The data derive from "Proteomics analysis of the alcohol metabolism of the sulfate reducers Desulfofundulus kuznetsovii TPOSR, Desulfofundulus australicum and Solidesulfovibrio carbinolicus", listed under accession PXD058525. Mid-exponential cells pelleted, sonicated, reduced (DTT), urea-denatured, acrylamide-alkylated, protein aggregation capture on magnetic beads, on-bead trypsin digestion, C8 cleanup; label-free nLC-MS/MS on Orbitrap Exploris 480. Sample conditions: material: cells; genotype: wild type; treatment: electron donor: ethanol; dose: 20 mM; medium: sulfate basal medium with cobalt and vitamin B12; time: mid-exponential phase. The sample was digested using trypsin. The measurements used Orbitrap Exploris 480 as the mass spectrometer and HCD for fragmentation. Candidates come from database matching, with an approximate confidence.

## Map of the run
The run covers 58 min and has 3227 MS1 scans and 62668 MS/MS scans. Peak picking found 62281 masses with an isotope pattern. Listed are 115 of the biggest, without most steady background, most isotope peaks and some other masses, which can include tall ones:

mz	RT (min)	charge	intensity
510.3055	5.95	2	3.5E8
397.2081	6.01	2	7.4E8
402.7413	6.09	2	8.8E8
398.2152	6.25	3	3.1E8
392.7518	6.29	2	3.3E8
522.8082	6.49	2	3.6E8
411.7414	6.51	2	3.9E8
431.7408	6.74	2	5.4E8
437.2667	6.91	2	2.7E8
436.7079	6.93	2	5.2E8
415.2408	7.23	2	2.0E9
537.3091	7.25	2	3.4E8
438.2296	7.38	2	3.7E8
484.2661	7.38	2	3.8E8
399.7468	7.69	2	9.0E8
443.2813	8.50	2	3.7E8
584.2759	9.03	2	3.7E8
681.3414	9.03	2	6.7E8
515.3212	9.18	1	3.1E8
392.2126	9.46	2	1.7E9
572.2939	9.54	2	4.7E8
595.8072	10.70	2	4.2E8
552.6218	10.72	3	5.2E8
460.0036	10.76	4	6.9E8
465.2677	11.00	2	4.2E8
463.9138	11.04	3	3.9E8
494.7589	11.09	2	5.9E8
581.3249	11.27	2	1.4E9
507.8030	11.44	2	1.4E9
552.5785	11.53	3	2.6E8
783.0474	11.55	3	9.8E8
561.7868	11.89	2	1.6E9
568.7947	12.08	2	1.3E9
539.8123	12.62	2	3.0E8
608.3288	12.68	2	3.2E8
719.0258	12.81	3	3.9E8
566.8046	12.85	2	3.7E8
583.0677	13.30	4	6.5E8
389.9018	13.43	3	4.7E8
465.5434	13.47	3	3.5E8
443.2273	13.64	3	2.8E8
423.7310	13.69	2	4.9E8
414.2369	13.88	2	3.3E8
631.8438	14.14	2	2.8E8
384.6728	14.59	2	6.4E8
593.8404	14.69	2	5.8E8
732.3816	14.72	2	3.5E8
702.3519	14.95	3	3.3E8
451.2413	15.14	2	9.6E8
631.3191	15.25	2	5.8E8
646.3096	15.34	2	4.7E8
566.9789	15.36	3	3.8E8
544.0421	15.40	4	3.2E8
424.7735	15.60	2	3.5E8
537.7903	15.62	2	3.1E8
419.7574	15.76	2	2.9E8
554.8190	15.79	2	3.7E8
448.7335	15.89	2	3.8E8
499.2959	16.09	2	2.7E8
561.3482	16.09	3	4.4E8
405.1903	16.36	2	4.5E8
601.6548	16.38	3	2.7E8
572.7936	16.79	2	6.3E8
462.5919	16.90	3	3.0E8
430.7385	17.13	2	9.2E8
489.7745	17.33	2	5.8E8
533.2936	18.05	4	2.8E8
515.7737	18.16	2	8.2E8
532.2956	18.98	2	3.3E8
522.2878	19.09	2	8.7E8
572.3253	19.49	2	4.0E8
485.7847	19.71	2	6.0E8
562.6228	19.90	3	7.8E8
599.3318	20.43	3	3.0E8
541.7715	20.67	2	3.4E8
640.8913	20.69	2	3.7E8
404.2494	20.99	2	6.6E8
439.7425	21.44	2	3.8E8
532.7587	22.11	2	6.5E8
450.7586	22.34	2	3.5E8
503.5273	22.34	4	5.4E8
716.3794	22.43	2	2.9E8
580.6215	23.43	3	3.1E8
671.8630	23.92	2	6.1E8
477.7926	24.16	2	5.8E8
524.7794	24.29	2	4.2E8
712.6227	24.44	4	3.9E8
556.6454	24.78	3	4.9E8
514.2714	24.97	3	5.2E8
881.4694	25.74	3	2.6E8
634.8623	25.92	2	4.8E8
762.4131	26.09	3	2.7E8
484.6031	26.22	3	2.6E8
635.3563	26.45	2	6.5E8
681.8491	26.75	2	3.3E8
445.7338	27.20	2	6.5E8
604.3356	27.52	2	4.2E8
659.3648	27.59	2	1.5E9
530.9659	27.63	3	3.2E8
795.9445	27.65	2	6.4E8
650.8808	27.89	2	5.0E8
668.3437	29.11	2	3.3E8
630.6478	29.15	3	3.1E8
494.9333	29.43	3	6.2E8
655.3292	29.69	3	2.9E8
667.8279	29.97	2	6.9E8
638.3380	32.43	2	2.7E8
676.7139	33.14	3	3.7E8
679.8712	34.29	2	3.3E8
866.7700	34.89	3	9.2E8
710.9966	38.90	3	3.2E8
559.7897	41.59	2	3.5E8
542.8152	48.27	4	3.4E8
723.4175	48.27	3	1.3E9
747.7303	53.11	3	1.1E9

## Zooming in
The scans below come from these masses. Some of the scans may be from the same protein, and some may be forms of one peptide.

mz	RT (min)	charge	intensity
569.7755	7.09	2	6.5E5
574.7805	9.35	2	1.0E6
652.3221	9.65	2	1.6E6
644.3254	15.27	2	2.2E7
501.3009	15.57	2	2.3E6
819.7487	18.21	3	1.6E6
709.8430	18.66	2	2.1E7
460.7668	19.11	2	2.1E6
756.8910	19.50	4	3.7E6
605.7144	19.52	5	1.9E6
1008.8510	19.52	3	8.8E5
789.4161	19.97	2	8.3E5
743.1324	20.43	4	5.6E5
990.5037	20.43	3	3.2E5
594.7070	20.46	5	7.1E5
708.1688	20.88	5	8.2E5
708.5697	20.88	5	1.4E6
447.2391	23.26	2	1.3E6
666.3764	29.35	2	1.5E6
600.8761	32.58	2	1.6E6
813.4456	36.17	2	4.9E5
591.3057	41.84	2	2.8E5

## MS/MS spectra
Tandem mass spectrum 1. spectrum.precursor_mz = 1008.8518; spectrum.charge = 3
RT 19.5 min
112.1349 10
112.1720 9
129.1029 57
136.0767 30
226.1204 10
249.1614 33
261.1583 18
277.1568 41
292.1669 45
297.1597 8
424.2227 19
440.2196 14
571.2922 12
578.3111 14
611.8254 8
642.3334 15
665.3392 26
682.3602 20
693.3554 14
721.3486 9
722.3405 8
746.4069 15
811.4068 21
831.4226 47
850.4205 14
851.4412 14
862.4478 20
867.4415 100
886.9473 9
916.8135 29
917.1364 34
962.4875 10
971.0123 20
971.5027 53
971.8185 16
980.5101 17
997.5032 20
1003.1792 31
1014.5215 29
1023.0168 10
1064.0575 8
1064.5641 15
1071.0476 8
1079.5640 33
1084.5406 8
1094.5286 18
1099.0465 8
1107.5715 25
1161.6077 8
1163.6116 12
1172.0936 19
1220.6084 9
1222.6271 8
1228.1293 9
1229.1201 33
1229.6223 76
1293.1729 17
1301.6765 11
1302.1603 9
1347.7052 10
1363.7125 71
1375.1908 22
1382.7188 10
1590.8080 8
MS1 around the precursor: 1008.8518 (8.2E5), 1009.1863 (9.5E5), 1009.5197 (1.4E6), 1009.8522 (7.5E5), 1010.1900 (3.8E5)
Fragment matches:
* 261.1583 = y2
* 424.2227 = y3
* 571.2922 = y4
* 642.3334 = y5
* 867.4415 = y7
* 980.5101 = y8
* 1363.7125 = y12
* 746.4069 = y13²⁺
* 971.0123 = y18²⁺
* 1014.5215 = y19²⁺
* 1064.0575 = y20²⁺
* 1107.5715 = y21²⁺
* 1172.0936 = y22²⁺
* 1229.1201 = y23²⁺
* 1293.1729 = y24²⁺
* 862.4478 = y24³⁺
* 277.1568 = b2
* 440.2196 = b3
* 682.3602 = b5
* 811.4068 = b6
* 997.5032 = b8
* 1084.5406 = b9
* 831.4226 = b15²⁺
* 1023.0168 = b19²⁺
* 1079.5640 = b20²⁺
* 1382.7188 = b25²⁺
* 129.1029 = y1-H2O
* 850.4205 = y7-NH3
* 962.4875 = y18-NH3²⁺
* 1099.0465 = y21-NH3²⁺
* 1220.6084 = y23-NH3²⁺
* 665.3392 = b5-NH3
* 1071.0476 = b20-NH3²⁺
* 249.1614 = a2
* 1003.1792 = p-NH3³⁺
* 226.1204 = internal-PQ
* 292.1669 = internal-YK
* 297.1597 = internal-PQA
* 578.3111 = internal-PAGSHK
* 136.0767 = imm(Y)
* 1064.5641 = y20²⁺+i
* 1229.6223 = y23²⁺+i
Match: IYYKNESVSPAGSHKPNTAIPQAFYNK
ID confidence: confident, 99%

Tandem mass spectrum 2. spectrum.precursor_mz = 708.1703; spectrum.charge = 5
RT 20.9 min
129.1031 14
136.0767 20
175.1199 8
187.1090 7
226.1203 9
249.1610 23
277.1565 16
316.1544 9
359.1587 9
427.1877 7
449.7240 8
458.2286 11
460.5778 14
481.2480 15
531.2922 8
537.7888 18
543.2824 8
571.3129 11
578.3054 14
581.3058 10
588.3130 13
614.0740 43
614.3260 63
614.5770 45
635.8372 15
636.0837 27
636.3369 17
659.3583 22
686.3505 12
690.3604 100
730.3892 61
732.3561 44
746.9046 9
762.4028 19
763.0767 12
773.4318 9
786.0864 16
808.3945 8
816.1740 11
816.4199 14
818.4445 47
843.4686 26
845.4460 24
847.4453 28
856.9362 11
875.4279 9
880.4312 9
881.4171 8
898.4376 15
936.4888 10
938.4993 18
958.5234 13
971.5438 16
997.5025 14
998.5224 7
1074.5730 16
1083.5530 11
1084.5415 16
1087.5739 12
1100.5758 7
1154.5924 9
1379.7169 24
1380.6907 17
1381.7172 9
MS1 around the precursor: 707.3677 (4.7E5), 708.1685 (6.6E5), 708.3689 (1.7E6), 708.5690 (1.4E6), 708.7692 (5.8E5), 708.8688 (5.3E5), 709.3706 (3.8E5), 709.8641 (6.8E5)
Compared with scan 1, the neutral mass is about 512.28 Da heavier. Shared peaks include that scan's b2, b8 and b9. Shifted by that mass: that scan's y2 to 773.4318 (y7 here), y3 to 936.4888 (y8 here), y4 to 1083.5530 (y9 here), y5 to 1154.5924 (y10 here), y7 to 1379.7169 (y12 here).
Fragment matches:
* 175.1199 = y1
* 531.2922 = y5
* 773.4318 = y7
* 936.4888 = y8
* 1083.5530 = y9
* 1154.5924 = y10
* 1379.7169 = y12
* 690.3604 = y12²⁺
* 460.5778 = y12³⁺
* 746.9046 = y13²⁺
* 938.4993 = y17²⁺
* 762.4028 = y21³⁺
* 786.0864 = y22³⁺
* 818.4445 = y23³⁺
* 847.4453 = y24³⁺
* 1087.5739 = y30³⁺
* 277.1565 = b2
* 898.4376 = b7
* 449.7240 = b7²⁺
* 997.5025 = b8
* 1084.5415 = b9
* 880.4312 = b7-H2O
* 881.4171 = b7-NH3
* 249.1610 = a2
* 226.1203 = internal-PAG
* 316.1544 = internal-ESV
* 578.3054 = internal-PAGSHK
* 136.0767 = imm(Y)
Match: IYYKNESVSPAGSHKPNTAIPQAFYNKAEGVR
ID confidence: fairly confident, 90%
Probable co-eluting peptide: LSQELLGDGEVQK, charge 2, m/z 708.37; its peaks: b4 458.2286, b5 571.3129, y7 732.3561, y8 845.4460, y9 958.5234

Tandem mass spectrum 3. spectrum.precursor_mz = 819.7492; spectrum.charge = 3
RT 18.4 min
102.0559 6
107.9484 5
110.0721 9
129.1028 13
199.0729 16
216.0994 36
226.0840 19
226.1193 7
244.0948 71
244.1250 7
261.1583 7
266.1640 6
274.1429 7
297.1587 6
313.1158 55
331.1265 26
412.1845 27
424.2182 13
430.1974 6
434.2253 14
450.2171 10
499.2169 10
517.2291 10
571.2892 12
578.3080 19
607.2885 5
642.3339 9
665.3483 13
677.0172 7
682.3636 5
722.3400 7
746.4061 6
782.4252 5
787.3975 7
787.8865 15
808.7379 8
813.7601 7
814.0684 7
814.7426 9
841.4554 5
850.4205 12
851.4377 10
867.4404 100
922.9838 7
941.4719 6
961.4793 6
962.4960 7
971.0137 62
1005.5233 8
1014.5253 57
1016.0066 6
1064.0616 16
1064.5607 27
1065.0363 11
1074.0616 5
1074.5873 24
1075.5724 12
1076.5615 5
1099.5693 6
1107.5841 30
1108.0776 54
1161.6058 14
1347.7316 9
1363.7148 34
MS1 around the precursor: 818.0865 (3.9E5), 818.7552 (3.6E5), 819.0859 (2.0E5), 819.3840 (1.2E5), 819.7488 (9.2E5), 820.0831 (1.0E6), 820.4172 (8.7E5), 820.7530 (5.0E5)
Compared with scan 1, this peptide measures about 567.31 Da lighter. The peaks in common include that scan's y5, y7, y12, y13²⁺, y18²⁺, y19²⁺, y20²⁺ and y21²⁺. Moved by the same mass: that scan's b6 to 244.0948 (b2 here), b8 to 430.1974 (b4 here), b9 to 517.2291 (b5 here).
Fragment matches:
* 261.1583 = y2
* 424.2182 = y3
* 571.2892 = y4
* 642.3339 = y5
* 867.4404 = y7
* 434.2253 = y7²⁺
* 1363.7148 = y12
* 682.3636 = y12²⁺
* 746.4061 = y13²⁺
* 971.0137 = y18²⁺
* 1014.5253 = y19²⁺
* 1064.0616 = y20²⁺
* 1107.5841 = y21²⁺
* 244.0948 = b2
* 331.1265 = b3
* 430.1974 = b4
* 517.2291 = b5
* 129.1028 = y1-H2O
* 850.4205 = y7-NH3
* 962.4960 = y18-NH3²⁺
* 1005.5233 = y19-H2O²⁺
* 226.0840 = b2-H2O
* 313.1158 = b3-H2O
* 412.1845 = b4-H2O
* 499.2169 = b5-H2O
* 787.3975 = b16-NH3²⁺
* 216.0994 = a2
* 814.0684 = p-NH3³⁺
* 226.1193 = internal-PQ
* 266.1640 = internal-HK
* 274.1429 = internal-SVS
* 297.1587 = internal-PQA
* 578.3080 = internal-PAGSHK
* 607.2885 = internal-PQAFY
* 102.0559 = imm(E)
* 110.0721 = imm(H)
* 1064.5607 = y20²⁺+i
* 1108.0776 = y21²⁺+i
Match: NESVSPAGSHKPNTAIPQAFYNK
ID confidence: confident, 99%

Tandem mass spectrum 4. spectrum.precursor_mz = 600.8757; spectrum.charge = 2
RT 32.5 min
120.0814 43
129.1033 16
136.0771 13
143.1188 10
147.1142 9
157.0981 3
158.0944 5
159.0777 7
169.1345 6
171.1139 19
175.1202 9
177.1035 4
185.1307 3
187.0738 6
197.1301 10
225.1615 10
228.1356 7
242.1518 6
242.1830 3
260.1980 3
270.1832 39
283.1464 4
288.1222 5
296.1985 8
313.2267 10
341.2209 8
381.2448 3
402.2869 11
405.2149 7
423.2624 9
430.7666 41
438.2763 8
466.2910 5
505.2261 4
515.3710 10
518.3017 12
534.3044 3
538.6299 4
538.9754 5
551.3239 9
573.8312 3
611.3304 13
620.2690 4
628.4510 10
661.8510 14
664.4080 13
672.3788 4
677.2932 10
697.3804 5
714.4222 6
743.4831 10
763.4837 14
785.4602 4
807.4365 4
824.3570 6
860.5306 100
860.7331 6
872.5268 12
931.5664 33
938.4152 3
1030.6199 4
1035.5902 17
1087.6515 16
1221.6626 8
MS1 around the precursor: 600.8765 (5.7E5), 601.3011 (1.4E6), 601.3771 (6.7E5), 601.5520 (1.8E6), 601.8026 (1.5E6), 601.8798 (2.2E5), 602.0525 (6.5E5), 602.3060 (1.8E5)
Fragment matches:
* 147.1142 = y1
* 260.1980 = y2
* 423.2624 = y3
* 551.3239 = y4
* 664.4080 = y5
* 763.4837 = y6
* 860.5306 = y7
* 430.7666 = y7²⁺
* 931.5664 = y8
* 466.2910 = y8²⁺
* 1087.6515 = y10
* 171.1139 = b2
* 270.1832 = b3
* 341.2209 = b4
* 438.2763 = b5
* 129.1033 = y1-H2O
* 534.3044 = y4-NH3
* 143.1188 = a2
* 313.2267 = a4
* 157.0981 = internal-GV
* 169.1345 = internal-PV-CO
* 197.1301 = internal-PV
* 228.1356 = internal-GVA
* 242.1518 = internal-IQ
* 405.2149 = internal-IQY
* 518.3017 = internal-IQYL
* 714.4222 = internal-PVIQYL
* 136.0771 = imm(Y)
Match: LGVAPVIQYLK
ID confidence: confident, 99%

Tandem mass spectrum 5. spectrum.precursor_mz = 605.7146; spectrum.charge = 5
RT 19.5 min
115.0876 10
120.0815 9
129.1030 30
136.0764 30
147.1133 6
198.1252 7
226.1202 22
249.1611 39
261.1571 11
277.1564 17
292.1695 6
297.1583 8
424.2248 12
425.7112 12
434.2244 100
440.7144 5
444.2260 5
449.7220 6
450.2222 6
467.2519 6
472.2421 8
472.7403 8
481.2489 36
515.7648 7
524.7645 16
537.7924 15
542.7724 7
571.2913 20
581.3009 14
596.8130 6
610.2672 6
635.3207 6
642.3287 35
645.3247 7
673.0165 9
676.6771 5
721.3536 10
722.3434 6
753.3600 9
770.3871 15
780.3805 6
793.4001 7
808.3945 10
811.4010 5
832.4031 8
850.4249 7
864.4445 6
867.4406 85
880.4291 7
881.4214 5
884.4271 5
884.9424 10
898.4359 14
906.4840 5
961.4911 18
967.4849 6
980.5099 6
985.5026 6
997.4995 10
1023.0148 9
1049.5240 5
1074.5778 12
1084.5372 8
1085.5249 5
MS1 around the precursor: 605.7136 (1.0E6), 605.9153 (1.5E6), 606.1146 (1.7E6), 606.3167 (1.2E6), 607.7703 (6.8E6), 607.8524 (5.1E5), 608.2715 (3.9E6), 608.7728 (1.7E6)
Same neutral mass as scan 1, at another charge and at about the same time. The peaks in common include scan 1's b8, b9, b19²⁺, y2, y3, y4, y5 and y7.
Fragment matches:
* 147.1133 = y1
* 261.1571 = y2
* 424.2248 = y3
* 571.2913 = y4
* 642.3287 = y5
* 770.3871 = y6
* 867.4406 = y7
* 434.2244 = y7²⁺
* 277.1564 = b2
* 811.4010 = b6
* 898.4359 = b7
* 449.7220 = b7²⁺
* 997.4995 = b8
* 1084.5372 = b9
* 542.7724 = b9²⁺
* 1023.0148 = b19²⁺
* 129.1030 = y1-H2O
* 753.3600 = y6-NH3
* 425.7112 = y7-NH3²⁺
* 793.4001 = b6-H2O
* 880.4291 = b7-H2O
* 440.7144 = b7-H2O²⁺
* 249.1611 = a2
* 198.1252 = internal-PQ-CO
* 226.1202 = internal-PQ
* 292.1695 = internal-YK
* 297.1583 = internal-PQA
* 444.2260 = internal-PQAF
* 120.0815 = imm(F)
* 136.0764 = imm(Y)
* 450.2222 = b7²⁺+i
Match: IYYKNESVSPAGSHKPNTAIPQAFYNK
ID confidence: confident, 99%

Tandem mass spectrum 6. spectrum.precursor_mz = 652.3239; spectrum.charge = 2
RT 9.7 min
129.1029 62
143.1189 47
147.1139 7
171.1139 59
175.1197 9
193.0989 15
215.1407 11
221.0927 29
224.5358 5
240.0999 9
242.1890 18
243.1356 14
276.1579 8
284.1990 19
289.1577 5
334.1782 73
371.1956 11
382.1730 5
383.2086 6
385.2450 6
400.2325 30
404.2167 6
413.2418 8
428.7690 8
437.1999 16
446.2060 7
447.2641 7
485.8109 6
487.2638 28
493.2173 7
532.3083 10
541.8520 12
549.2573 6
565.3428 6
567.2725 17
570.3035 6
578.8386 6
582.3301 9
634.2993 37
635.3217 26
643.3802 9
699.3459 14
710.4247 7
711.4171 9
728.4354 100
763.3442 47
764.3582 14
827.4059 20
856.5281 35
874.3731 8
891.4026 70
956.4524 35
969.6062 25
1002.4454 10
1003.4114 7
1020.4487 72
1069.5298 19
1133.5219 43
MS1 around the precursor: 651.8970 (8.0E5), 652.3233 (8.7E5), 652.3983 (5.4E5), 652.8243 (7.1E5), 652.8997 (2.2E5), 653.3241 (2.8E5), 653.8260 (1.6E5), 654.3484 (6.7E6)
Fragment matches:
* 175.1197 = y1
* 400.2325 = y3
* 487.2638 = y4
* 634.2993 = y5
* 763.3442 = y6
* 382.1730 = y6²⁺
* 891.4026 = y7
* 446.2060 = y7²⁺
* 1020.4487 = y8
* 1133.5219 = y9
* 567.2725 = y9²⁺
* 171.1139 = b2
* 284.1990 = b3
* 413.2418 = b4
* 383.2086 = y3-NH3
* 570.3035 = y5-CH4SO
* 699.3459 = y6-CH4SO
* 827.4059 = y7-CH4SO
* 874.3731 = y7-NH3
* 437.1999 = y7-H2O²⁺
* 956.4524 = y8-CH4SO
* 1002.4454 = y8-H2O
* 1003.4114 = y8-NH3
* 1069.5298 = y9-CH4SO
* 143.1189 = a2
* 385.2450 = a4
* 215.1407 = internal-IE-CO
* 243.1356 = internal-IE
* 371.1956 = internal-IEQ
Match: AVIEQEM(ox)SPQR
ID confidence: confident, 99%
Probable co-eluting peptide: GYILKPVKQEK, charge 2, m/z 651.90; its peaks: y1 147.1139, b2 221.0927, y2 276.1579, b3 334.1782, y3 404.2167, b4 447.2641, y4 532.3083, y6 728.4354, y7 856.5281

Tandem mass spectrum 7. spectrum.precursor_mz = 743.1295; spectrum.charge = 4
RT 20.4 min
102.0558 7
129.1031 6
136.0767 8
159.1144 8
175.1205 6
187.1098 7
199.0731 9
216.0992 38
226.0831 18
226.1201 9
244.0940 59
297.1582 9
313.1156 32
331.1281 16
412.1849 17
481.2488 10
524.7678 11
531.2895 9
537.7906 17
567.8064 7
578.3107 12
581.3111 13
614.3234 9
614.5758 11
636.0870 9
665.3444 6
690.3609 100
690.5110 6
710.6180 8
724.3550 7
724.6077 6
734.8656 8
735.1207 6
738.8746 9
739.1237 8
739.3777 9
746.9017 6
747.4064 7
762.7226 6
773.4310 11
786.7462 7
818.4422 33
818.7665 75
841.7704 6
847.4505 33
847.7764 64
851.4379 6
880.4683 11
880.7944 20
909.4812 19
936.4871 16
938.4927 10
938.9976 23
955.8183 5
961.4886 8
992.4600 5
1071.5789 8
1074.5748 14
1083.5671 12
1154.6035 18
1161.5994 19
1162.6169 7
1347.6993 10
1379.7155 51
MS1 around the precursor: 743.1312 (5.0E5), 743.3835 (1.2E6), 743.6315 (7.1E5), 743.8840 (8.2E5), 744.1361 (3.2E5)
Compared with scan 3, the neutral mass is about 512.26 Da heavier. Recurring here: that scan's b2 and b3. Shifted by that mass: that scan's y2 to 773.4310 (y7 here), y3 to 936.4871 (y8 here), y4 to 1083.5671 (y9 here), y5 to 1154.6035 (y10 here), y7 to 1379.7155 (y12 here).
Fragment matches:
* 175.1205 = y1
* 531.2895 = y5
* 773.4310 = y7
* 936.4871 = y8
* 1083.5671 = y9
* 1154.6035 = y10
* 1379.7155 = y12
* 690.3609 = y12²⁺
* 746.9017 = y13²⁺
* 938.4927 = y17²⁺
* 818.4422 = y23³⁺
* 847.4505 = y24³⁺
* 880.4683 = y25³⁺
* 909.4812 = y26³⁺
* 244.0940 = b2
* 331.1281 = b3
* 226.0831 = b2-H2O
* 313.1156 = b3-H2O
* 412.1849 = b4-H2O
* 216.0992 = a2
* 738.8746 = p-NH3⁴⁺
* 159.1144 = internal-SV-CO
* 187.1098 = internal-SV
* 226.1201 = internal-PQ
* 297.1582 = internal-PQA
* 578.3107 = internal-PAGSHK
* 102.0558 = imm(E)
* 136.0767 = imm(Y)
* 739.1237 = p-NH3⁴⁺+i
* 739.3777 = p-NH3⁴⁺+2i
* 747.4064 = y13²⁺+i
Match: NESVSPAGSHKPNTAIPQAFYNKAEGVR
ID confidence: fairly confident, 90%

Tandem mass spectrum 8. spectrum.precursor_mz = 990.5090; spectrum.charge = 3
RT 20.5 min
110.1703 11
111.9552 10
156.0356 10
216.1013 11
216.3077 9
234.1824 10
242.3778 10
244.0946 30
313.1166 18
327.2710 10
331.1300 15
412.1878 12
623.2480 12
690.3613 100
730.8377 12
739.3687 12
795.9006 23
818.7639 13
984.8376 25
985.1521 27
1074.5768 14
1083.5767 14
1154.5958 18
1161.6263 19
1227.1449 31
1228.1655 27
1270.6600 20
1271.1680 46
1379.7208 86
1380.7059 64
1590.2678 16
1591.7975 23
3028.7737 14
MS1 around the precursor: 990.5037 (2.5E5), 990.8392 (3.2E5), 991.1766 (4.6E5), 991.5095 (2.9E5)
The same neutral mass as scan 7, in a different charge state and at about the same time. The peaks in common include scan 7's b2, b3, y9, y10, y12 and y12²⁺.
Fragment matches:
* 1083.5767 = y9
* 1154.5958 = y10
* 1379.7208 = y12
* 690.3613 = y12²⁺
* 1227.1449 = y23²⁺
* 1270.6600 = y24²⁺
* 244.0946 = b2
* 331.1300 = b3
* 739.3687 = b15²⁺
* 795.9006 = b16²⁺
* 313.1166 = b3-H2O
* 412.1878 = b4-H2O
* 730.8377 = b15-NH3²⁺
* 216.1013 = a2
* 984.8376 = p-NH3³⁺
* 1271.1680 = y24²⁺+i
Match: NESVSPAGSHKPNTAIPQAFYNKAEGVR
ID confidence: fairly confident, 90%

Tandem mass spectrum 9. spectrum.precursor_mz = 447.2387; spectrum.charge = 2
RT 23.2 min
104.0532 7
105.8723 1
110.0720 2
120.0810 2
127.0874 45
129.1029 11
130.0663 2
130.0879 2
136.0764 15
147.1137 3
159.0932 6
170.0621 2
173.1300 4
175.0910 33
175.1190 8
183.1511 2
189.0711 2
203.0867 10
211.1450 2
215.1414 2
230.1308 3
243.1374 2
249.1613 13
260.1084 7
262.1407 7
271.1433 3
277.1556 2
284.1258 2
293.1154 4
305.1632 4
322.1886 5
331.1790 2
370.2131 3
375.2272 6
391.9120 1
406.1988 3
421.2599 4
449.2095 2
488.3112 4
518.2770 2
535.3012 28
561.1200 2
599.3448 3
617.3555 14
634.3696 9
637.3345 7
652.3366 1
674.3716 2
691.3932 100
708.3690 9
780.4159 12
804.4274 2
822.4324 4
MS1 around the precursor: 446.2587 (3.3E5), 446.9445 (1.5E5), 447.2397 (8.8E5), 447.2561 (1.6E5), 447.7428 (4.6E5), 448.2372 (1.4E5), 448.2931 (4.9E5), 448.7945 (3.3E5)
Fragment matches:
* 175.1190 = y1
* 322.1886 = y2
* 421.2599 = y3
* 535.3012 = y4
* 634.3696 = y5
* 691.3932 = y6
* 822.4324 = y7
* 203.0867 = b2
* 260.1084 = b3
* 305.1632 = y2-NH3
* 518.2770 = y4-NH3
* 674.3716 = y6-NH3
* 175.0910 = a2
* 189.0711 = internal-MG
* 271.1433 = internal-GVN
* 370.2131 = internal-GVNV
* 104.0532 = imm(M)
* 120.0810 = imm(F)
Match: AMGVNVFR
ID confidence: confident, 99%
Probable co-eluting peptide: LYEILDK, charge 2, m/z 447.26; its peaks: y1 147.1137, y2 262.1407, b2 277.1556, y3 375.2272, b3 406.1988, y4 488.3112, y5 617.3555, y6 780.4159

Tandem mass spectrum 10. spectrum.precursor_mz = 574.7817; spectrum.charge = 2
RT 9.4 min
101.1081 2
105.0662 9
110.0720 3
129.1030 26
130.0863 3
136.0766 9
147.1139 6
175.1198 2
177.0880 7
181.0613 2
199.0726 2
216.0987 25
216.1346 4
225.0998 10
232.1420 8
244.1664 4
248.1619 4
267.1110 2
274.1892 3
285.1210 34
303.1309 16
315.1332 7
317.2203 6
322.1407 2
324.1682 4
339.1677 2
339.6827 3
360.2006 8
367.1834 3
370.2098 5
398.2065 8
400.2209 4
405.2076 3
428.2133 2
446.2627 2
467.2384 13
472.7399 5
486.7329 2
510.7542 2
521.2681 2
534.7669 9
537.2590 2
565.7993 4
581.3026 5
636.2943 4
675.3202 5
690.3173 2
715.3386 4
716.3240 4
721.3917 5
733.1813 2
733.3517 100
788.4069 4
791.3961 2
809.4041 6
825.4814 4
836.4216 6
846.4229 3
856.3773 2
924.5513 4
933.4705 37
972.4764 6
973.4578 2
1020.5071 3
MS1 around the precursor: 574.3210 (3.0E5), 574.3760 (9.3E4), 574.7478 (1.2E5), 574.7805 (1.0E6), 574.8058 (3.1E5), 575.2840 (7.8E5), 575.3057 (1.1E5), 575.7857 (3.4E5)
Fragment matches:
* 175.1198 = y1
* 232.1420 = y2
* 636.2943 = y6
* 733.3517 = y7
* 367.1834 = y7²⁺
* 933.4705 = y9
* 467.2384 = y9²⁺
* 216.0987 = b2
* 303.1309 = b3
* 715.3386 = y7-H2O
* 716.3240 = y7-NH3
* 199.0726 = b2-NH3
* 285.1210 = b3-H2O
* 398.2065 = b4-H2O
Match: SQSIPSTTDGR
ID confidence: confident, 99%

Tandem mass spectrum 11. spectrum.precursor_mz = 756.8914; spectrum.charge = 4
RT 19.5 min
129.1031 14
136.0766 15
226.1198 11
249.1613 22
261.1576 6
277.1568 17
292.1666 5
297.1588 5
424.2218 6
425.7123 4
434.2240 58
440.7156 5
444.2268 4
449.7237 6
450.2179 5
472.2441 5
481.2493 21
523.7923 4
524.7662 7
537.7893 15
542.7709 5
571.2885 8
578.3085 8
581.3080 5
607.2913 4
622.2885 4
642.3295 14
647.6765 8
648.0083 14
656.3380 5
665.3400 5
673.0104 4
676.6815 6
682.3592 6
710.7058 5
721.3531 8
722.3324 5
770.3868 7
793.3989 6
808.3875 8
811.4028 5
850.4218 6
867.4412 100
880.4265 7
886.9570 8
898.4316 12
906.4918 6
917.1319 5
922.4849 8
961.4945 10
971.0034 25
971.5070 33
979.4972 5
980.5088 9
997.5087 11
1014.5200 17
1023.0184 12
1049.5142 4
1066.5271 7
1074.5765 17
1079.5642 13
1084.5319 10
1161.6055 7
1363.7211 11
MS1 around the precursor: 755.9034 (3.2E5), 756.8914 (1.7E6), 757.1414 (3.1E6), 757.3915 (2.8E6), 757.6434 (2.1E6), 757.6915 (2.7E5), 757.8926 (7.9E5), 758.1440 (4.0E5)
Same neutral mass as scan 5, at another charge and at about the same time. Recurring here: that scan's b19²⁺, y2, y3, y4, y5, y6, y7 and y7²⁺.
Fragment matches:
* 261.1576 = y2
* 424.2218 = y3
* 571.2885 = y4
* 642.3295 = y5
* 770.3868 = y6
* 867.4412 = y7
* 434.2240 = y7²⁺
* 980.5088 = y8
* 1363.7211 = y12
* 886.9570 = y16²⁺
* 922.4849 = y17²⁺
* 971.0034 = y18²⁺
* 647.6765 = y18³⁺
* 1014.5200 = y19²⁺
* 676.6815 = y19³⁺
* 277.1568 = b2
* 682.3592 = b5
* 811.4028 = b6
* 898.4316 = b7
* 449.7237 = b7²⁺
* 997.5087 = b8
* 1084.5319 = b9
* 542.7709 = b9²⁺
* 1023.0184 = b19²⁺
* 1079.5642 = b20²⁺
* 129.1031 = y1-H2O
* 850.4218 = y7-NH3
* 425.7123 = y7-NH3²⁺
* 665.3400 = b5-NH3
* 793.3989 = b6-H2O
* 880.4265 = b7-H2O
* 440.7156 = b7-H2O²⁺
* 979.4972 = b8-H2O
* 1066.5271 = b9-H2O
* 249.1613 = a2
* 226.1198 = internal-PQ
* 292.1666 = internal-YK
* 297.1588 = internal-PQA
* 444.2268 = internal-PQAF
* 578.3085 = internal-PAGSHK
* 607.2913 = internal-PQAFY
* 136.0766 = imm(Y)
* 648.0083 = y18³⁺+i
* 971.5070 = y18²⁺+i
Match: IYYKNESVSPAGSHKPNTAIPQAFYNK
ID confidence: confident, 99%

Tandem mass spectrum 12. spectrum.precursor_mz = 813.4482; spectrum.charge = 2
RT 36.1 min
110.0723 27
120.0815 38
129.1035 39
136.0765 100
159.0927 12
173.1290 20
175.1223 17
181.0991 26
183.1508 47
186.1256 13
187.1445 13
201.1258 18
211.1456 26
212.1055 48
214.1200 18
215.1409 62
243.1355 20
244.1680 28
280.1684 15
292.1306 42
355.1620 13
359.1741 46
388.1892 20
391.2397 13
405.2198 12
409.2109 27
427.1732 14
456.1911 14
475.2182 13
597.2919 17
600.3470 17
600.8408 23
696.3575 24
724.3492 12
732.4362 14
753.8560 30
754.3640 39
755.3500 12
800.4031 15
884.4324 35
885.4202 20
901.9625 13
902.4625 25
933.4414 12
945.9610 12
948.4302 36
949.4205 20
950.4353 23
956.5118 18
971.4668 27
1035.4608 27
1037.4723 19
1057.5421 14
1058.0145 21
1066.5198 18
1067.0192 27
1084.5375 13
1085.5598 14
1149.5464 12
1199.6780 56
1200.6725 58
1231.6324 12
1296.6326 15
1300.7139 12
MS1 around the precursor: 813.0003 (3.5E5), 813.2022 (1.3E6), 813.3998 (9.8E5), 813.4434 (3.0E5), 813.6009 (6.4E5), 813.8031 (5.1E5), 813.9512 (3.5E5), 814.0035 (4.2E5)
Fragment matches:
* 244.1680 = y2
* 391.2397 = y3
* 732.4362 = y6
* 1199.6780 = y10
* 600.3470 = y10²⁺
* 1300.7139 = y11
* 129.1035 = y1-H2O
* 409.2109 = b4-H2O
* 120.0815 = imm(F)
* 1200.6725 = y10+i
Match: EPVTPEQLEVIFPK
ID confidence: fairly confident, 90%

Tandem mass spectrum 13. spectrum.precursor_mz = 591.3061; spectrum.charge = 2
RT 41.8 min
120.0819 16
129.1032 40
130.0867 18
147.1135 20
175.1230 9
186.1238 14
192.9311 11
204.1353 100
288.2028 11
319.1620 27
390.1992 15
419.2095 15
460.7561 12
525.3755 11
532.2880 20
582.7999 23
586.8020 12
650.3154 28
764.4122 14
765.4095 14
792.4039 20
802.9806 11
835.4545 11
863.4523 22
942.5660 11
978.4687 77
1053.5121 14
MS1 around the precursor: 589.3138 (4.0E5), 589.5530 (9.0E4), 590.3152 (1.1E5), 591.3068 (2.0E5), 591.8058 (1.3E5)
Fragment matches:
* 147.1135 = y1
* 204.1353 = y2
* 1053.5121 = y8
* 978.4687 = b7
* 129.1032 = y1-H2O
* 130.0867 = y1-NH3
* 186.1238 = y2-H2O
Match: KYENEWKGK
ID confidence: tentative, 60%

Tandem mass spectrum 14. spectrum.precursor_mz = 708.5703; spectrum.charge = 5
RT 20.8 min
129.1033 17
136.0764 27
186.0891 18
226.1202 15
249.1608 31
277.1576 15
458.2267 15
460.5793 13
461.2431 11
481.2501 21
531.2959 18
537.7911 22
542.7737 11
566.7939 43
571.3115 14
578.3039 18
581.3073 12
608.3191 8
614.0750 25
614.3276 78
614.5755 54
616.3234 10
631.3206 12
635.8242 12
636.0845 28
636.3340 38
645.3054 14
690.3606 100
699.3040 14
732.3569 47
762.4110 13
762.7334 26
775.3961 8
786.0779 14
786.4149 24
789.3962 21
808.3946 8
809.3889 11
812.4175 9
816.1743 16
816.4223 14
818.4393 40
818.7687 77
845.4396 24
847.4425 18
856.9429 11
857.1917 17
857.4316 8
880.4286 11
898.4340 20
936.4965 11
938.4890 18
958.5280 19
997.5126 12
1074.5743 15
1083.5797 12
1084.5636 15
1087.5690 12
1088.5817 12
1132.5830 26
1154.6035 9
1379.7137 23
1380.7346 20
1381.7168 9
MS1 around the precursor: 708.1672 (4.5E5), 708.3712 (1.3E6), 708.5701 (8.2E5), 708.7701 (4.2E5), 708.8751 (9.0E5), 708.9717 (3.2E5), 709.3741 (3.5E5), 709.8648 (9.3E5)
Fragment matches:
* 531.2959 = y5
* 936.4965 = y8
* 1083.5797 = y9
* 1154.6035 = y10
* 1379.7137 = y12
* 690.3606 = y12²⁺
* 460.5793 = y12³⁺
* 938.4890 = y17²⁺
* 762.4110 = y21³⁺
* 786.0779 = y22³⁺
* 818.4393 = y23³⁺
* 847.4425 = y24³⁺
* 1087.5690 = y30³⁺
* 277.1576 = b2
* 898.4340 = b7
* 997.5126 = b8
* 542.7737 = b9²⁺
* 818.7687 = b23³⁺
* 880.4286 = b7-H2O
* 249.1608 = a2
* 226.1202 = internal-PAG
* 136.0764 = imm(Y)
* 786.4149 = y22³⁺+i
Match: IYYKNESVSPAGSHKPNTAIPQAFYNKAEGVR picked at isotope +2
ID confidence: fairly confident, 90%

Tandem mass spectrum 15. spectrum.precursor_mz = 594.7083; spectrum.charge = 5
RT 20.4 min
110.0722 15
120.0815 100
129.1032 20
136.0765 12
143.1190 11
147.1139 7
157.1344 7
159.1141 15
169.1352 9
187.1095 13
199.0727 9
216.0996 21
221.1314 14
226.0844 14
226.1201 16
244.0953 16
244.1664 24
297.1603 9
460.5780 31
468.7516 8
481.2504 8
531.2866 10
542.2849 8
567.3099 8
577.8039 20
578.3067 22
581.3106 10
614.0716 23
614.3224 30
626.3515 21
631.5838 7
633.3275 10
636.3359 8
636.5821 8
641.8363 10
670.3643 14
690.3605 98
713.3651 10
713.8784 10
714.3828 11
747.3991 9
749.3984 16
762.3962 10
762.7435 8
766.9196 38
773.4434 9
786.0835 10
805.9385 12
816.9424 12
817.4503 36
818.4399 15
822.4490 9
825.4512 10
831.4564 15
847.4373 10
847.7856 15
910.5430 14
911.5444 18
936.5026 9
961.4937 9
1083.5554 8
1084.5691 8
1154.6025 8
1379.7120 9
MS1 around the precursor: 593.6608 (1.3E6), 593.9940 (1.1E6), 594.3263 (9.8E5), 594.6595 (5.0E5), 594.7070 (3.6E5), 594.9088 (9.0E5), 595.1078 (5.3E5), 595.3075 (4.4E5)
Same neutral mass as scan 8, in a different charge state and at about the same time. The peaks in common include that scan's b2, y9, y10, y12 and y12²⁺.
Fragment matches:
* 531.2866 = y5
* 773.4434 = y7
* 936.5026 = y8
* 468.7516 = y8²⁺
* 1083.5554 = y9
* 542.2849 = y9²⁺
* 1154.6025 = y10
* 577.8039 = y10²⁺
* 641.8363 = y11²⁺
* 1379.7120 = y12
* 690.3605 = y12²⁺
* 460.5780 = y12³⁺
* 714.3828 = y19³⁺
* 762.3962 = y21³⁺
* 786.0835 = y22³⁺
* 818.4399 = y23³⁺
* 847.4373 = y24³⁺
* 244.0953 = b2
* 633.3275 = y11-NH3²⁺
* 226.0844 = b2-H2O
* 216.0996 = a2
* 159.1141 = internal-SV-CO
* 187.1095 = internal-SV
* 226.1201 = internal-PQ
* 578.3067 = internal-PAGSHK
* 110.0722 = imm(H)
* 120.0815 = imm(F)
* 136.0765 = imm(Y)
Match: NESVSPAGSHKPNTAIPQAFYNKAEGVR
ID confidence: fairly confident, 90%

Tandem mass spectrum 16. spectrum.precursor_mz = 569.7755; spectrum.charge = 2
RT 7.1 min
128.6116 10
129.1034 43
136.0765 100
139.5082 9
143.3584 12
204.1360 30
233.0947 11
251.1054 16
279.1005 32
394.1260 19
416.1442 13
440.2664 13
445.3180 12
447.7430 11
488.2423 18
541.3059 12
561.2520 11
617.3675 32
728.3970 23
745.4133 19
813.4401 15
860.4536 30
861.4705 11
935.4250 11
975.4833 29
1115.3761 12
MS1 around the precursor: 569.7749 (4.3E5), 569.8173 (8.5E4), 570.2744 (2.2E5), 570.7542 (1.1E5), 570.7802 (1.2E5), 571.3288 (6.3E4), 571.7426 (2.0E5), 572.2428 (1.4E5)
Fragment matches:
* 204.1360 = y2
* 445.3180 = y4
* 617.3675 = y6
* 860.4536 = y8
* 975.4833 = y9
* 488.2423 = y9²⁺
* 279.1005 = b2
* 394.1260 = b3
* 935.4250 = b8
* 129.1034 = y1-H2O
* 728.3970 = y7-NH3
* 251.1054 = a2
* 416.1442 = internal-DDQG
* 136.0765 = imm(Y)
Match: YDDQGDKIGK
ID confidence: confident, 99%

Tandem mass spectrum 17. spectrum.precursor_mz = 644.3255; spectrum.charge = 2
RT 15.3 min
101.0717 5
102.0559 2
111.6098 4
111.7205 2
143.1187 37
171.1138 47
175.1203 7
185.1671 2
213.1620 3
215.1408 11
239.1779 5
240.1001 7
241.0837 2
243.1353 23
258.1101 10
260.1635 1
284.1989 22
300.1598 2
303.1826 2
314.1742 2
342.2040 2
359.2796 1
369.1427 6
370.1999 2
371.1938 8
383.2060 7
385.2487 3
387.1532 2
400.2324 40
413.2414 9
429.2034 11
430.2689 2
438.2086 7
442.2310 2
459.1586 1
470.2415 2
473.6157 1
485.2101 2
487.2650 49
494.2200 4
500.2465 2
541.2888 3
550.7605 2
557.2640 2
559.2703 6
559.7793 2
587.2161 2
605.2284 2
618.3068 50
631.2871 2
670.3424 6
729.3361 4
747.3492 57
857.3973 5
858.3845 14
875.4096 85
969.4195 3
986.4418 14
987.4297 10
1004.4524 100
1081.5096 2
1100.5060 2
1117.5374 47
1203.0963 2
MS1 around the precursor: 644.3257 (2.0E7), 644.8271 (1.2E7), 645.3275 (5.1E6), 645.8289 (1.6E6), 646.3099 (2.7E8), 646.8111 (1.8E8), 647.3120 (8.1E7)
Against scan 6, this peptide measures about 16.00 Da lighter. Shared peaks include scan 6's b2, b3, b4, y1, y3 and y4. Moved by the same mass, divided by the ion's charge: scan 6's y5 to 618.3068, y6 to 747.3492, y7 to 875.4096, y7²⁺ to 438.2086, y8 to 1004.4524.
Fragment matches:
* 175.1203 = y1
* 303.1826 = y2
* 400.2324 = y3
* 487.2650 = y4
* 618.3068 = y5
* 747.3492 = y6
* 875.4096 = y7
* 438.2086 = y7²⁺
* 1004.4524 = y8
* 1117.5374 = y9
* 559.2703 = y9²⁺
* 171.1138 = b2
* 284.1989 = b3
* 413.2414 = b4
* 670.3424 = b6
* 383.2060 = y3-NH3
* 470.2415 = y4-NH3
* 729.3361 = y6-H2O
* 857.3973 = y7-H2O
* 858.3845 = y7-NH3
* 429.2034 = y7-H2O²⁺
* 986.4418 = y8-H2O
* 987.4297 = y8-NH3
* 494.2200 = y8-NH3²⁺
* 1100.5060 = y9-NH3
* 550.7605 = y9-NH3²⁺
* 143.1187 = a2
* 385.2487 = a4
* 185.1671 = internal-VI-CO
* 213.1620 = internal-VI
* 215.1408 = internal-IE-CO
* 240.1001 = internal-EQ-H2O
* 243.1353 = internal-IE
* 258.1101 = internal-EQ
* 342.2040 = internal-VIE
* 369.1427 = internal-EQE-H2O
* 371.1938 = internal-IEQ
* 387.1532 = internal-EQE
* 101.0717 = imm(Q)
* 102.0559 = imm(E)
Match: AVIEQEMSPQR
ID confidence: confident, 99%

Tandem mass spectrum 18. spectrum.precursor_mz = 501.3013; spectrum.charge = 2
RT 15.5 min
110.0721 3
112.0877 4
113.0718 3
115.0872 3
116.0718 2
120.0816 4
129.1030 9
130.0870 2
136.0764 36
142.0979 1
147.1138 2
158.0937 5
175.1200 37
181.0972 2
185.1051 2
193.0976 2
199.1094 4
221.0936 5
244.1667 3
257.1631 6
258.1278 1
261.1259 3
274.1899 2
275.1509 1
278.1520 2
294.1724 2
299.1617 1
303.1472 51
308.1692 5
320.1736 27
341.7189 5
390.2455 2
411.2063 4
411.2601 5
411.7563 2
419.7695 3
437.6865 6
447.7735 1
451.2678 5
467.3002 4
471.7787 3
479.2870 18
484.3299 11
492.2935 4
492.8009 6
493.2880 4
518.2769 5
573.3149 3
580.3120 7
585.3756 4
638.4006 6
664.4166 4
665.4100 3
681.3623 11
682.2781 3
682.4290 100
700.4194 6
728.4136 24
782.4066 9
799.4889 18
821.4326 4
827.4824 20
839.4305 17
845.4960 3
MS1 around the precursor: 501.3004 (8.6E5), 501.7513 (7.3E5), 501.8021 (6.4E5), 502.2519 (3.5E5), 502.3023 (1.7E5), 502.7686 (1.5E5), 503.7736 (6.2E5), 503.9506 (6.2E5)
Fragment matches:
* 175.1200 = y1
* 274.1899 = y2
* 484.3299 = y4
* 585.3756 = y5
* 682.4290 = y6
* 341.7189 = y6²⁺
* 419.7695 = y7²⁺
* 320.1736 = b2
* 518.2769 = b4
* 308.1692 = b5²⁺
* 728.4136 = b6
* 827.4824 = b7
* 158.0937 = y1-NH3
* 257.1631 = y2-NH3
* 467.3002 = y4-NH3
* 664.4166 = y6-H2O
* 411.2601 = y7-NH3²⁺
* 303.1472 = b2-NH3
* 299.1617 = b5-H2O²⁺
* 700.4194 = a6
* 799.4889 = a7
* 492.2935 = p-H2O²⁺
* 181.0972 = internal-PT-H2O
* 199.1094 = internal-PT
* 112.0877 = imm(R-NH3)
* 136.0764 = imm(Y)
Match: YRPTPLVR
ID confidence: confident, 99%

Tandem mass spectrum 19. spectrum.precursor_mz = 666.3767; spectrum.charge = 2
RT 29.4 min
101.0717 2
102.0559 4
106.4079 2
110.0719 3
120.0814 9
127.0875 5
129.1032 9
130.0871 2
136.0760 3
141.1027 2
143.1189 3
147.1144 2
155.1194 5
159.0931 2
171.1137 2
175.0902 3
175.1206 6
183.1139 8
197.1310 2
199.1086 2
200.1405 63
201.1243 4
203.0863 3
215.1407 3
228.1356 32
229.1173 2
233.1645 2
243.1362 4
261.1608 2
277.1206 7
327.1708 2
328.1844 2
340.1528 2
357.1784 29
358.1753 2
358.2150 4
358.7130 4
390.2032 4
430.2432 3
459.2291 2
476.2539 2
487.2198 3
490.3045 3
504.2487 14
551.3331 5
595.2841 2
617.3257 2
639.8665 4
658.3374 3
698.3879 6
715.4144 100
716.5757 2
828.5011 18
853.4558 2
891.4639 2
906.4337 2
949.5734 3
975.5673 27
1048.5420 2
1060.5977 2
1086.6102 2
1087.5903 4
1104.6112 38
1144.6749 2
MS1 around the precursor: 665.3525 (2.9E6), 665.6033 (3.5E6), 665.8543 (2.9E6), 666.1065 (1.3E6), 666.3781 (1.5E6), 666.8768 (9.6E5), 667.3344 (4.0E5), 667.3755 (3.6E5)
Fragment matches:
* 175.1206 = y1
* 490.3045 = y4
* 715.4144 = y6
* 358.2150 = y6²⁺
* 828.5011 = y7
* 975.5673 = y8
* 1104.6112 = y9
* 228.1356 = b2
* 357.1784 = b3
* 504.2487 = b4
* 617.3257 = b5
* 698.3879 = y6-NH3
* 1086.6102 = y9-H2O
* 1087.5903 = y9-NH3
* 340.1528 = b3-NH3
* 487.2198 = b4-NH3
* 200.1405 = a2
* 476.2539 = a4
* 197.1310 = internal-TL-H2O
* 215.1407 = internal-TL
* 233.1645 = internal-FI-CO
* 243.1362 = internal-IE
* 261.1608 = internal-FI
* 277.1206 = internal-EF
* 327.1708 = internal-PQT
* 390.2032 = internal-IEF
* 101.0717 = imm(Q)
* 102.0559 = imm(E)
* 120.0814 = imm(F)
Match: NIEFIPQTTLR
ID confidence: confident, 99%

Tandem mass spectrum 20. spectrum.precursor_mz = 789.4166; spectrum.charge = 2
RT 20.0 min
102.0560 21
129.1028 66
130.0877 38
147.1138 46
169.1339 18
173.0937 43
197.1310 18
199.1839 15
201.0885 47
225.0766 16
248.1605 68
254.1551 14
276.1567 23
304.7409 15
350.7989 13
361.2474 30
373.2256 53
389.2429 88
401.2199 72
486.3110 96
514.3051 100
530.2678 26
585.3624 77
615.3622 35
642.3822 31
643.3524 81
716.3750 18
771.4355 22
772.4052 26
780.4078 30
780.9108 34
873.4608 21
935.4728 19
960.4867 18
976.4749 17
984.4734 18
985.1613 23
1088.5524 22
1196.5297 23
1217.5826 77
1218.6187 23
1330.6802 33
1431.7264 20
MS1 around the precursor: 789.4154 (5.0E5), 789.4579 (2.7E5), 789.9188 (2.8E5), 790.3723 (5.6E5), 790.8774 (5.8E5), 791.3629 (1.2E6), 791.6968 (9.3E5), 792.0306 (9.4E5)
Fragment matches:
* 147.1138 = y1
* 248.1605 = y2
* 361.2474 = y3
* 935.4728 = y8
* 530.2678 = b4
* 643.3524 = b5
* 772.4052 = b6
* 873.4608 = b7
* 960.4867 = b8
* 1088.5524 = b9
* 1217.5826 = b10
* 1330.6802 = b11
* 1431.7264 = b12
* 716.3750 = b12²⁺
* 129.1028 = y1-H2O
* 130.0877 = y1-NH3
* 780.4078 = p-H2O²⁺
* 780.9108 = p-NH3²⁺
* 102.0560 = imm(E)
Match: MRELIETSQELTK
ID confidence: confident, 99%

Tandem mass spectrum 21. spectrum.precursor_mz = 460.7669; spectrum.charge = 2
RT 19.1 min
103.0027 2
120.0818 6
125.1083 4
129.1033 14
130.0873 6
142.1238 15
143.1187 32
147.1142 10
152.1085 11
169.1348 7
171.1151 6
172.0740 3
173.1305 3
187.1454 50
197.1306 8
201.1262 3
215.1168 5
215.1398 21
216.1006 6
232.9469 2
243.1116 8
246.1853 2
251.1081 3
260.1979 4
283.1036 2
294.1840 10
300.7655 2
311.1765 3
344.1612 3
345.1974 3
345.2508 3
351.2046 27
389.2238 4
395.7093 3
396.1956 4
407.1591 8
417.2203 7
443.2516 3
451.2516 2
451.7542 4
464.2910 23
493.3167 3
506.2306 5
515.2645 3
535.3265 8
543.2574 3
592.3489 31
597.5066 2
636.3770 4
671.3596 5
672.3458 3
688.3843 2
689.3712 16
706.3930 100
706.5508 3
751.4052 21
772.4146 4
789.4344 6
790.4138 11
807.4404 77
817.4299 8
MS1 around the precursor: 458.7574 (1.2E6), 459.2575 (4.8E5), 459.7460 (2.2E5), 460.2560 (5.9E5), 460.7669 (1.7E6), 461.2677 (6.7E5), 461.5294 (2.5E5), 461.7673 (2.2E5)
Fragment matches:
* 147.1142 = y1
* 294.1840 = y2
* 351.2046 = y3
* 464.2910 = y4
* 535.3265 = y5
* 592.3489 = y6
* 706.3930 = y7
* 807.4404 = y8
* 215.1398 = b2
* 129.1033 = y1-H2O
* 130.0873 = y1-NH3
* 689.3712 = y7-NH3
* 789.4344 = y8-H2O
* 790.4138 = y8-NH3
* 395.7093 = y8-NH3²⁺
* 197.1306 = b2-H2O
* 311.1765 = b3-H2O
* 187.1454 = a2
* 143.1187 = internal-LG-CO
* 171.1151 = internal-LG
* 172.0740 = internal-NG
* 216.1006 = internal-TN
* 243.1116 = internal-NGA
* 344.1612 = internal-TNGA
* 389.2238 = internal-ALGF
* 120.0818 = imm(F)
Match: LTNGALGFK
ID confidence: confident, 99%

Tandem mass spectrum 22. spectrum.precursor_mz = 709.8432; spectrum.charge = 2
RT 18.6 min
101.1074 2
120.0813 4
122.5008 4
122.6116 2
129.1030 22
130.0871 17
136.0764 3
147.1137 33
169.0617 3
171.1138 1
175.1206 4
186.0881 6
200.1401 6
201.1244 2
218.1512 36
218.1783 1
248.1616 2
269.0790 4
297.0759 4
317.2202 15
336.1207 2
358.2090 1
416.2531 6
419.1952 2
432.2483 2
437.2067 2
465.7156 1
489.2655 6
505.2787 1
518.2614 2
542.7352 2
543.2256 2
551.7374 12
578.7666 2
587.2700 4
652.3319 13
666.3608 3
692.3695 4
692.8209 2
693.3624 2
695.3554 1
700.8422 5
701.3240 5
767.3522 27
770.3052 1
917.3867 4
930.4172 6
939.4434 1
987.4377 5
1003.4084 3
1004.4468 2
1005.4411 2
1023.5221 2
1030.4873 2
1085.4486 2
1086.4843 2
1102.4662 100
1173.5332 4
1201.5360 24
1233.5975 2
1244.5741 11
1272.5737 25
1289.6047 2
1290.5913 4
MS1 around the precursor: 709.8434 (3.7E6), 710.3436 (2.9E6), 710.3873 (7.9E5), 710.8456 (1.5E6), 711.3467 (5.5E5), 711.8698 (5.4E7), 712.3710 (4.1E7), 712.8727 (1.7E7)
Fragment matches:
* 147.1137 = y1
* 218.1512 = y2
* 317.2202 = y3
* 432.2483 = y4
* 1233.5975 = y10
* 186.0881 = b2
* 489.2655 = b4
* 767.3522 = b6
* 930.4172 = b7
* 465.7156 = b7²⁺
* 987.4377 = b8
* 1102.4662 = b9
* 551.7374 = b9²⁺
* 1201.5360 = b10
* 1272.5737 = b11
* 129.1030 = y1-H2O
* 130.0871 = y1-NH3
* 200.1401 = y2-H2O
* 201.1244 = y2-NH3
* 169.0617 = b2-NH3
* 1085.4486 = b9-NH3
* 542.7352 = b9-H2O²⁺
* 543.2256 = b9-NH3²⁺
* 1173.5332 = a10
* 1244.5741 = a11
* 700.8422 = p-H2O²⁺
* 701.3240 = p-NH3²⁺
* 171.1138 = internal-VA
* 336.1207 = internal-DYG
* 101.1074 = imm(K)
* 120.0813 = imm(F)
* 136.0764 = imm(Y)
Match: GQFRYDYGDVAK
ID confidence: confident, 98%

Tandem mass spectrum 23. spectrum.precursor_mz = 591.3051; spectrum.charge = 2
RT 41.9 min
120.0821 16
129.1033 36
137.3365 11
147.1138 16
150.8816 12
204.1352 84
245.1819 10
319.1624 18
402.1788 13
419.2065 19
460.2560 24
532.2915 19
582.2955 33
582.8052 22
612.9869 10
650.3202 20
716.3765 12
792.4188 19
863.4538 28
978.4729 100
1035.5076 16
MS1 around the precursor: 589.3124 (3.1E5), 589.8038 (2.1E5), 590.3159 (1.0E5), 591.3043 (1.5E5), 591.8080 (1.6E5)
Fragment matches: none
Match: unidentified

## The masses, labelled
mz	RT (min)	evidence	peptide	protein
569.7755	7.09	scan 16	YDDQGDKIGK	ATP-dependent DNA helicase (A0A4P6I605)
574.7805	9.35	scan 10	SQSIPSTTDGR	ATP-dependent DNA helicase (A0A4P6I605)
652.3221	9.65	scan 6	AVIEQEM(ox)SPQR	trpB
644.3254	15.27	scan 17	AVIEQEMSPQR	trpB
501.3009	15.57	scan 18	YRPTPLVR	trpB
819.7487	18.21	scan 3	NESVSPAGSHKPNTAIPQAFYNK	trpB
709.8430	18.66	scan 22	GQFRYDYGDVAK	trpB
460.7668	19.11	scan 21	LTNGALGFK	Branched-chain amino acid ABC transporter permease (A0A4P6I4L8)
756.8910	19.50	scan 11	IYYKNESVSPAGSHKPNTAIPQAFYNK	trpB
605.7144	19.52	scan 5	IYYKNESVSPAGSHKPNTAIPQAFYNK	trpB
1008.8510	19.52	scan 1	IYYKNESVSPAGSHKPNTAIPQAFYNK	trpB
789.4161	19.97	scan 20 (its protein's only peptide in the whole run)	MRELIETSQELTK	Periplasmic heavy metal sensor (A0A4P6HI82) (rests on one peptide)
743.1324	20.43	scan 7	NESVSPAGSHKPNTAIPQAFYNKAEGVR	trpB
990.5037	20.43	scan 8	NESVSPAGSHKPNTAIPQAFYNKAEGVR	trpB
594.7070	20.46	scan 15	NESVSPAGSHKPNTAIPQAFYNKAEGVR	trpB
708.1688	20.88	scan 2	IYYKNESVSPAGSHKPNTAIPQAFYNKAEGVR	trpB
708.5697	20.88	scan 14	IYYKNESVSPAGSHKPNTAIPQAFYNKAEGVR picked at isotope +2	trpB
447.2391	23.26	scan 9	AMGVNVFR	Branched-chain amino acid ABC transporter permease (A0A4P6I4L8)
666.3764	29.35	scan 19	NIEFIPQTTLR	ATP-dependent DNA helicase (A0A4P6I605)
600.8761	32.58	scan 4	LGVAPVIQYLK	ATP-dependent DNA helicase (A0A4P6I605)
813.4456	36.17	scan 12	EPVTPEQLEVIFPK	trpB
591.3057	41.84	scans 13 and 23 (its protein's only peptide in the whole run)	KYENEWKGK (uncertain)	CGGC domain-containing protein (A0A6N7ITI1), if the peptide is right (rests on one peptide)

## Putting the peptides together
- Scans 1, 2, 3, 5, 6, 7, 8, 11, 12, 14, 15, 17, 18 and 22: 8 peptides of Tryptophan synthase beta chain (trpB, A0A4P6HJQ9, Solidesulfovibrio carbinolicus). These scans cover residues 37-61, 76-83, 97-128 and 301-312 of its 447 residues.
- Scans 4, 10, 16 and 19: 4 peptides of ATP-dependent DNA helicase (C3Y92_19215, A0A4P6I605, Solidesulfovibrio carbinolicus). These scans cover residues 100-110, 211-231 and 468-478 of its 547 residues.
- Scans 9 and 21: 2 peptides of Branched-chain amino acid ABC transporter permease (C3Y92_17490, A0A4P6I4L8, Solidesulfovibrio carbinolicus). These scans cover residues 155-163 and 209-216 of its 345 residues.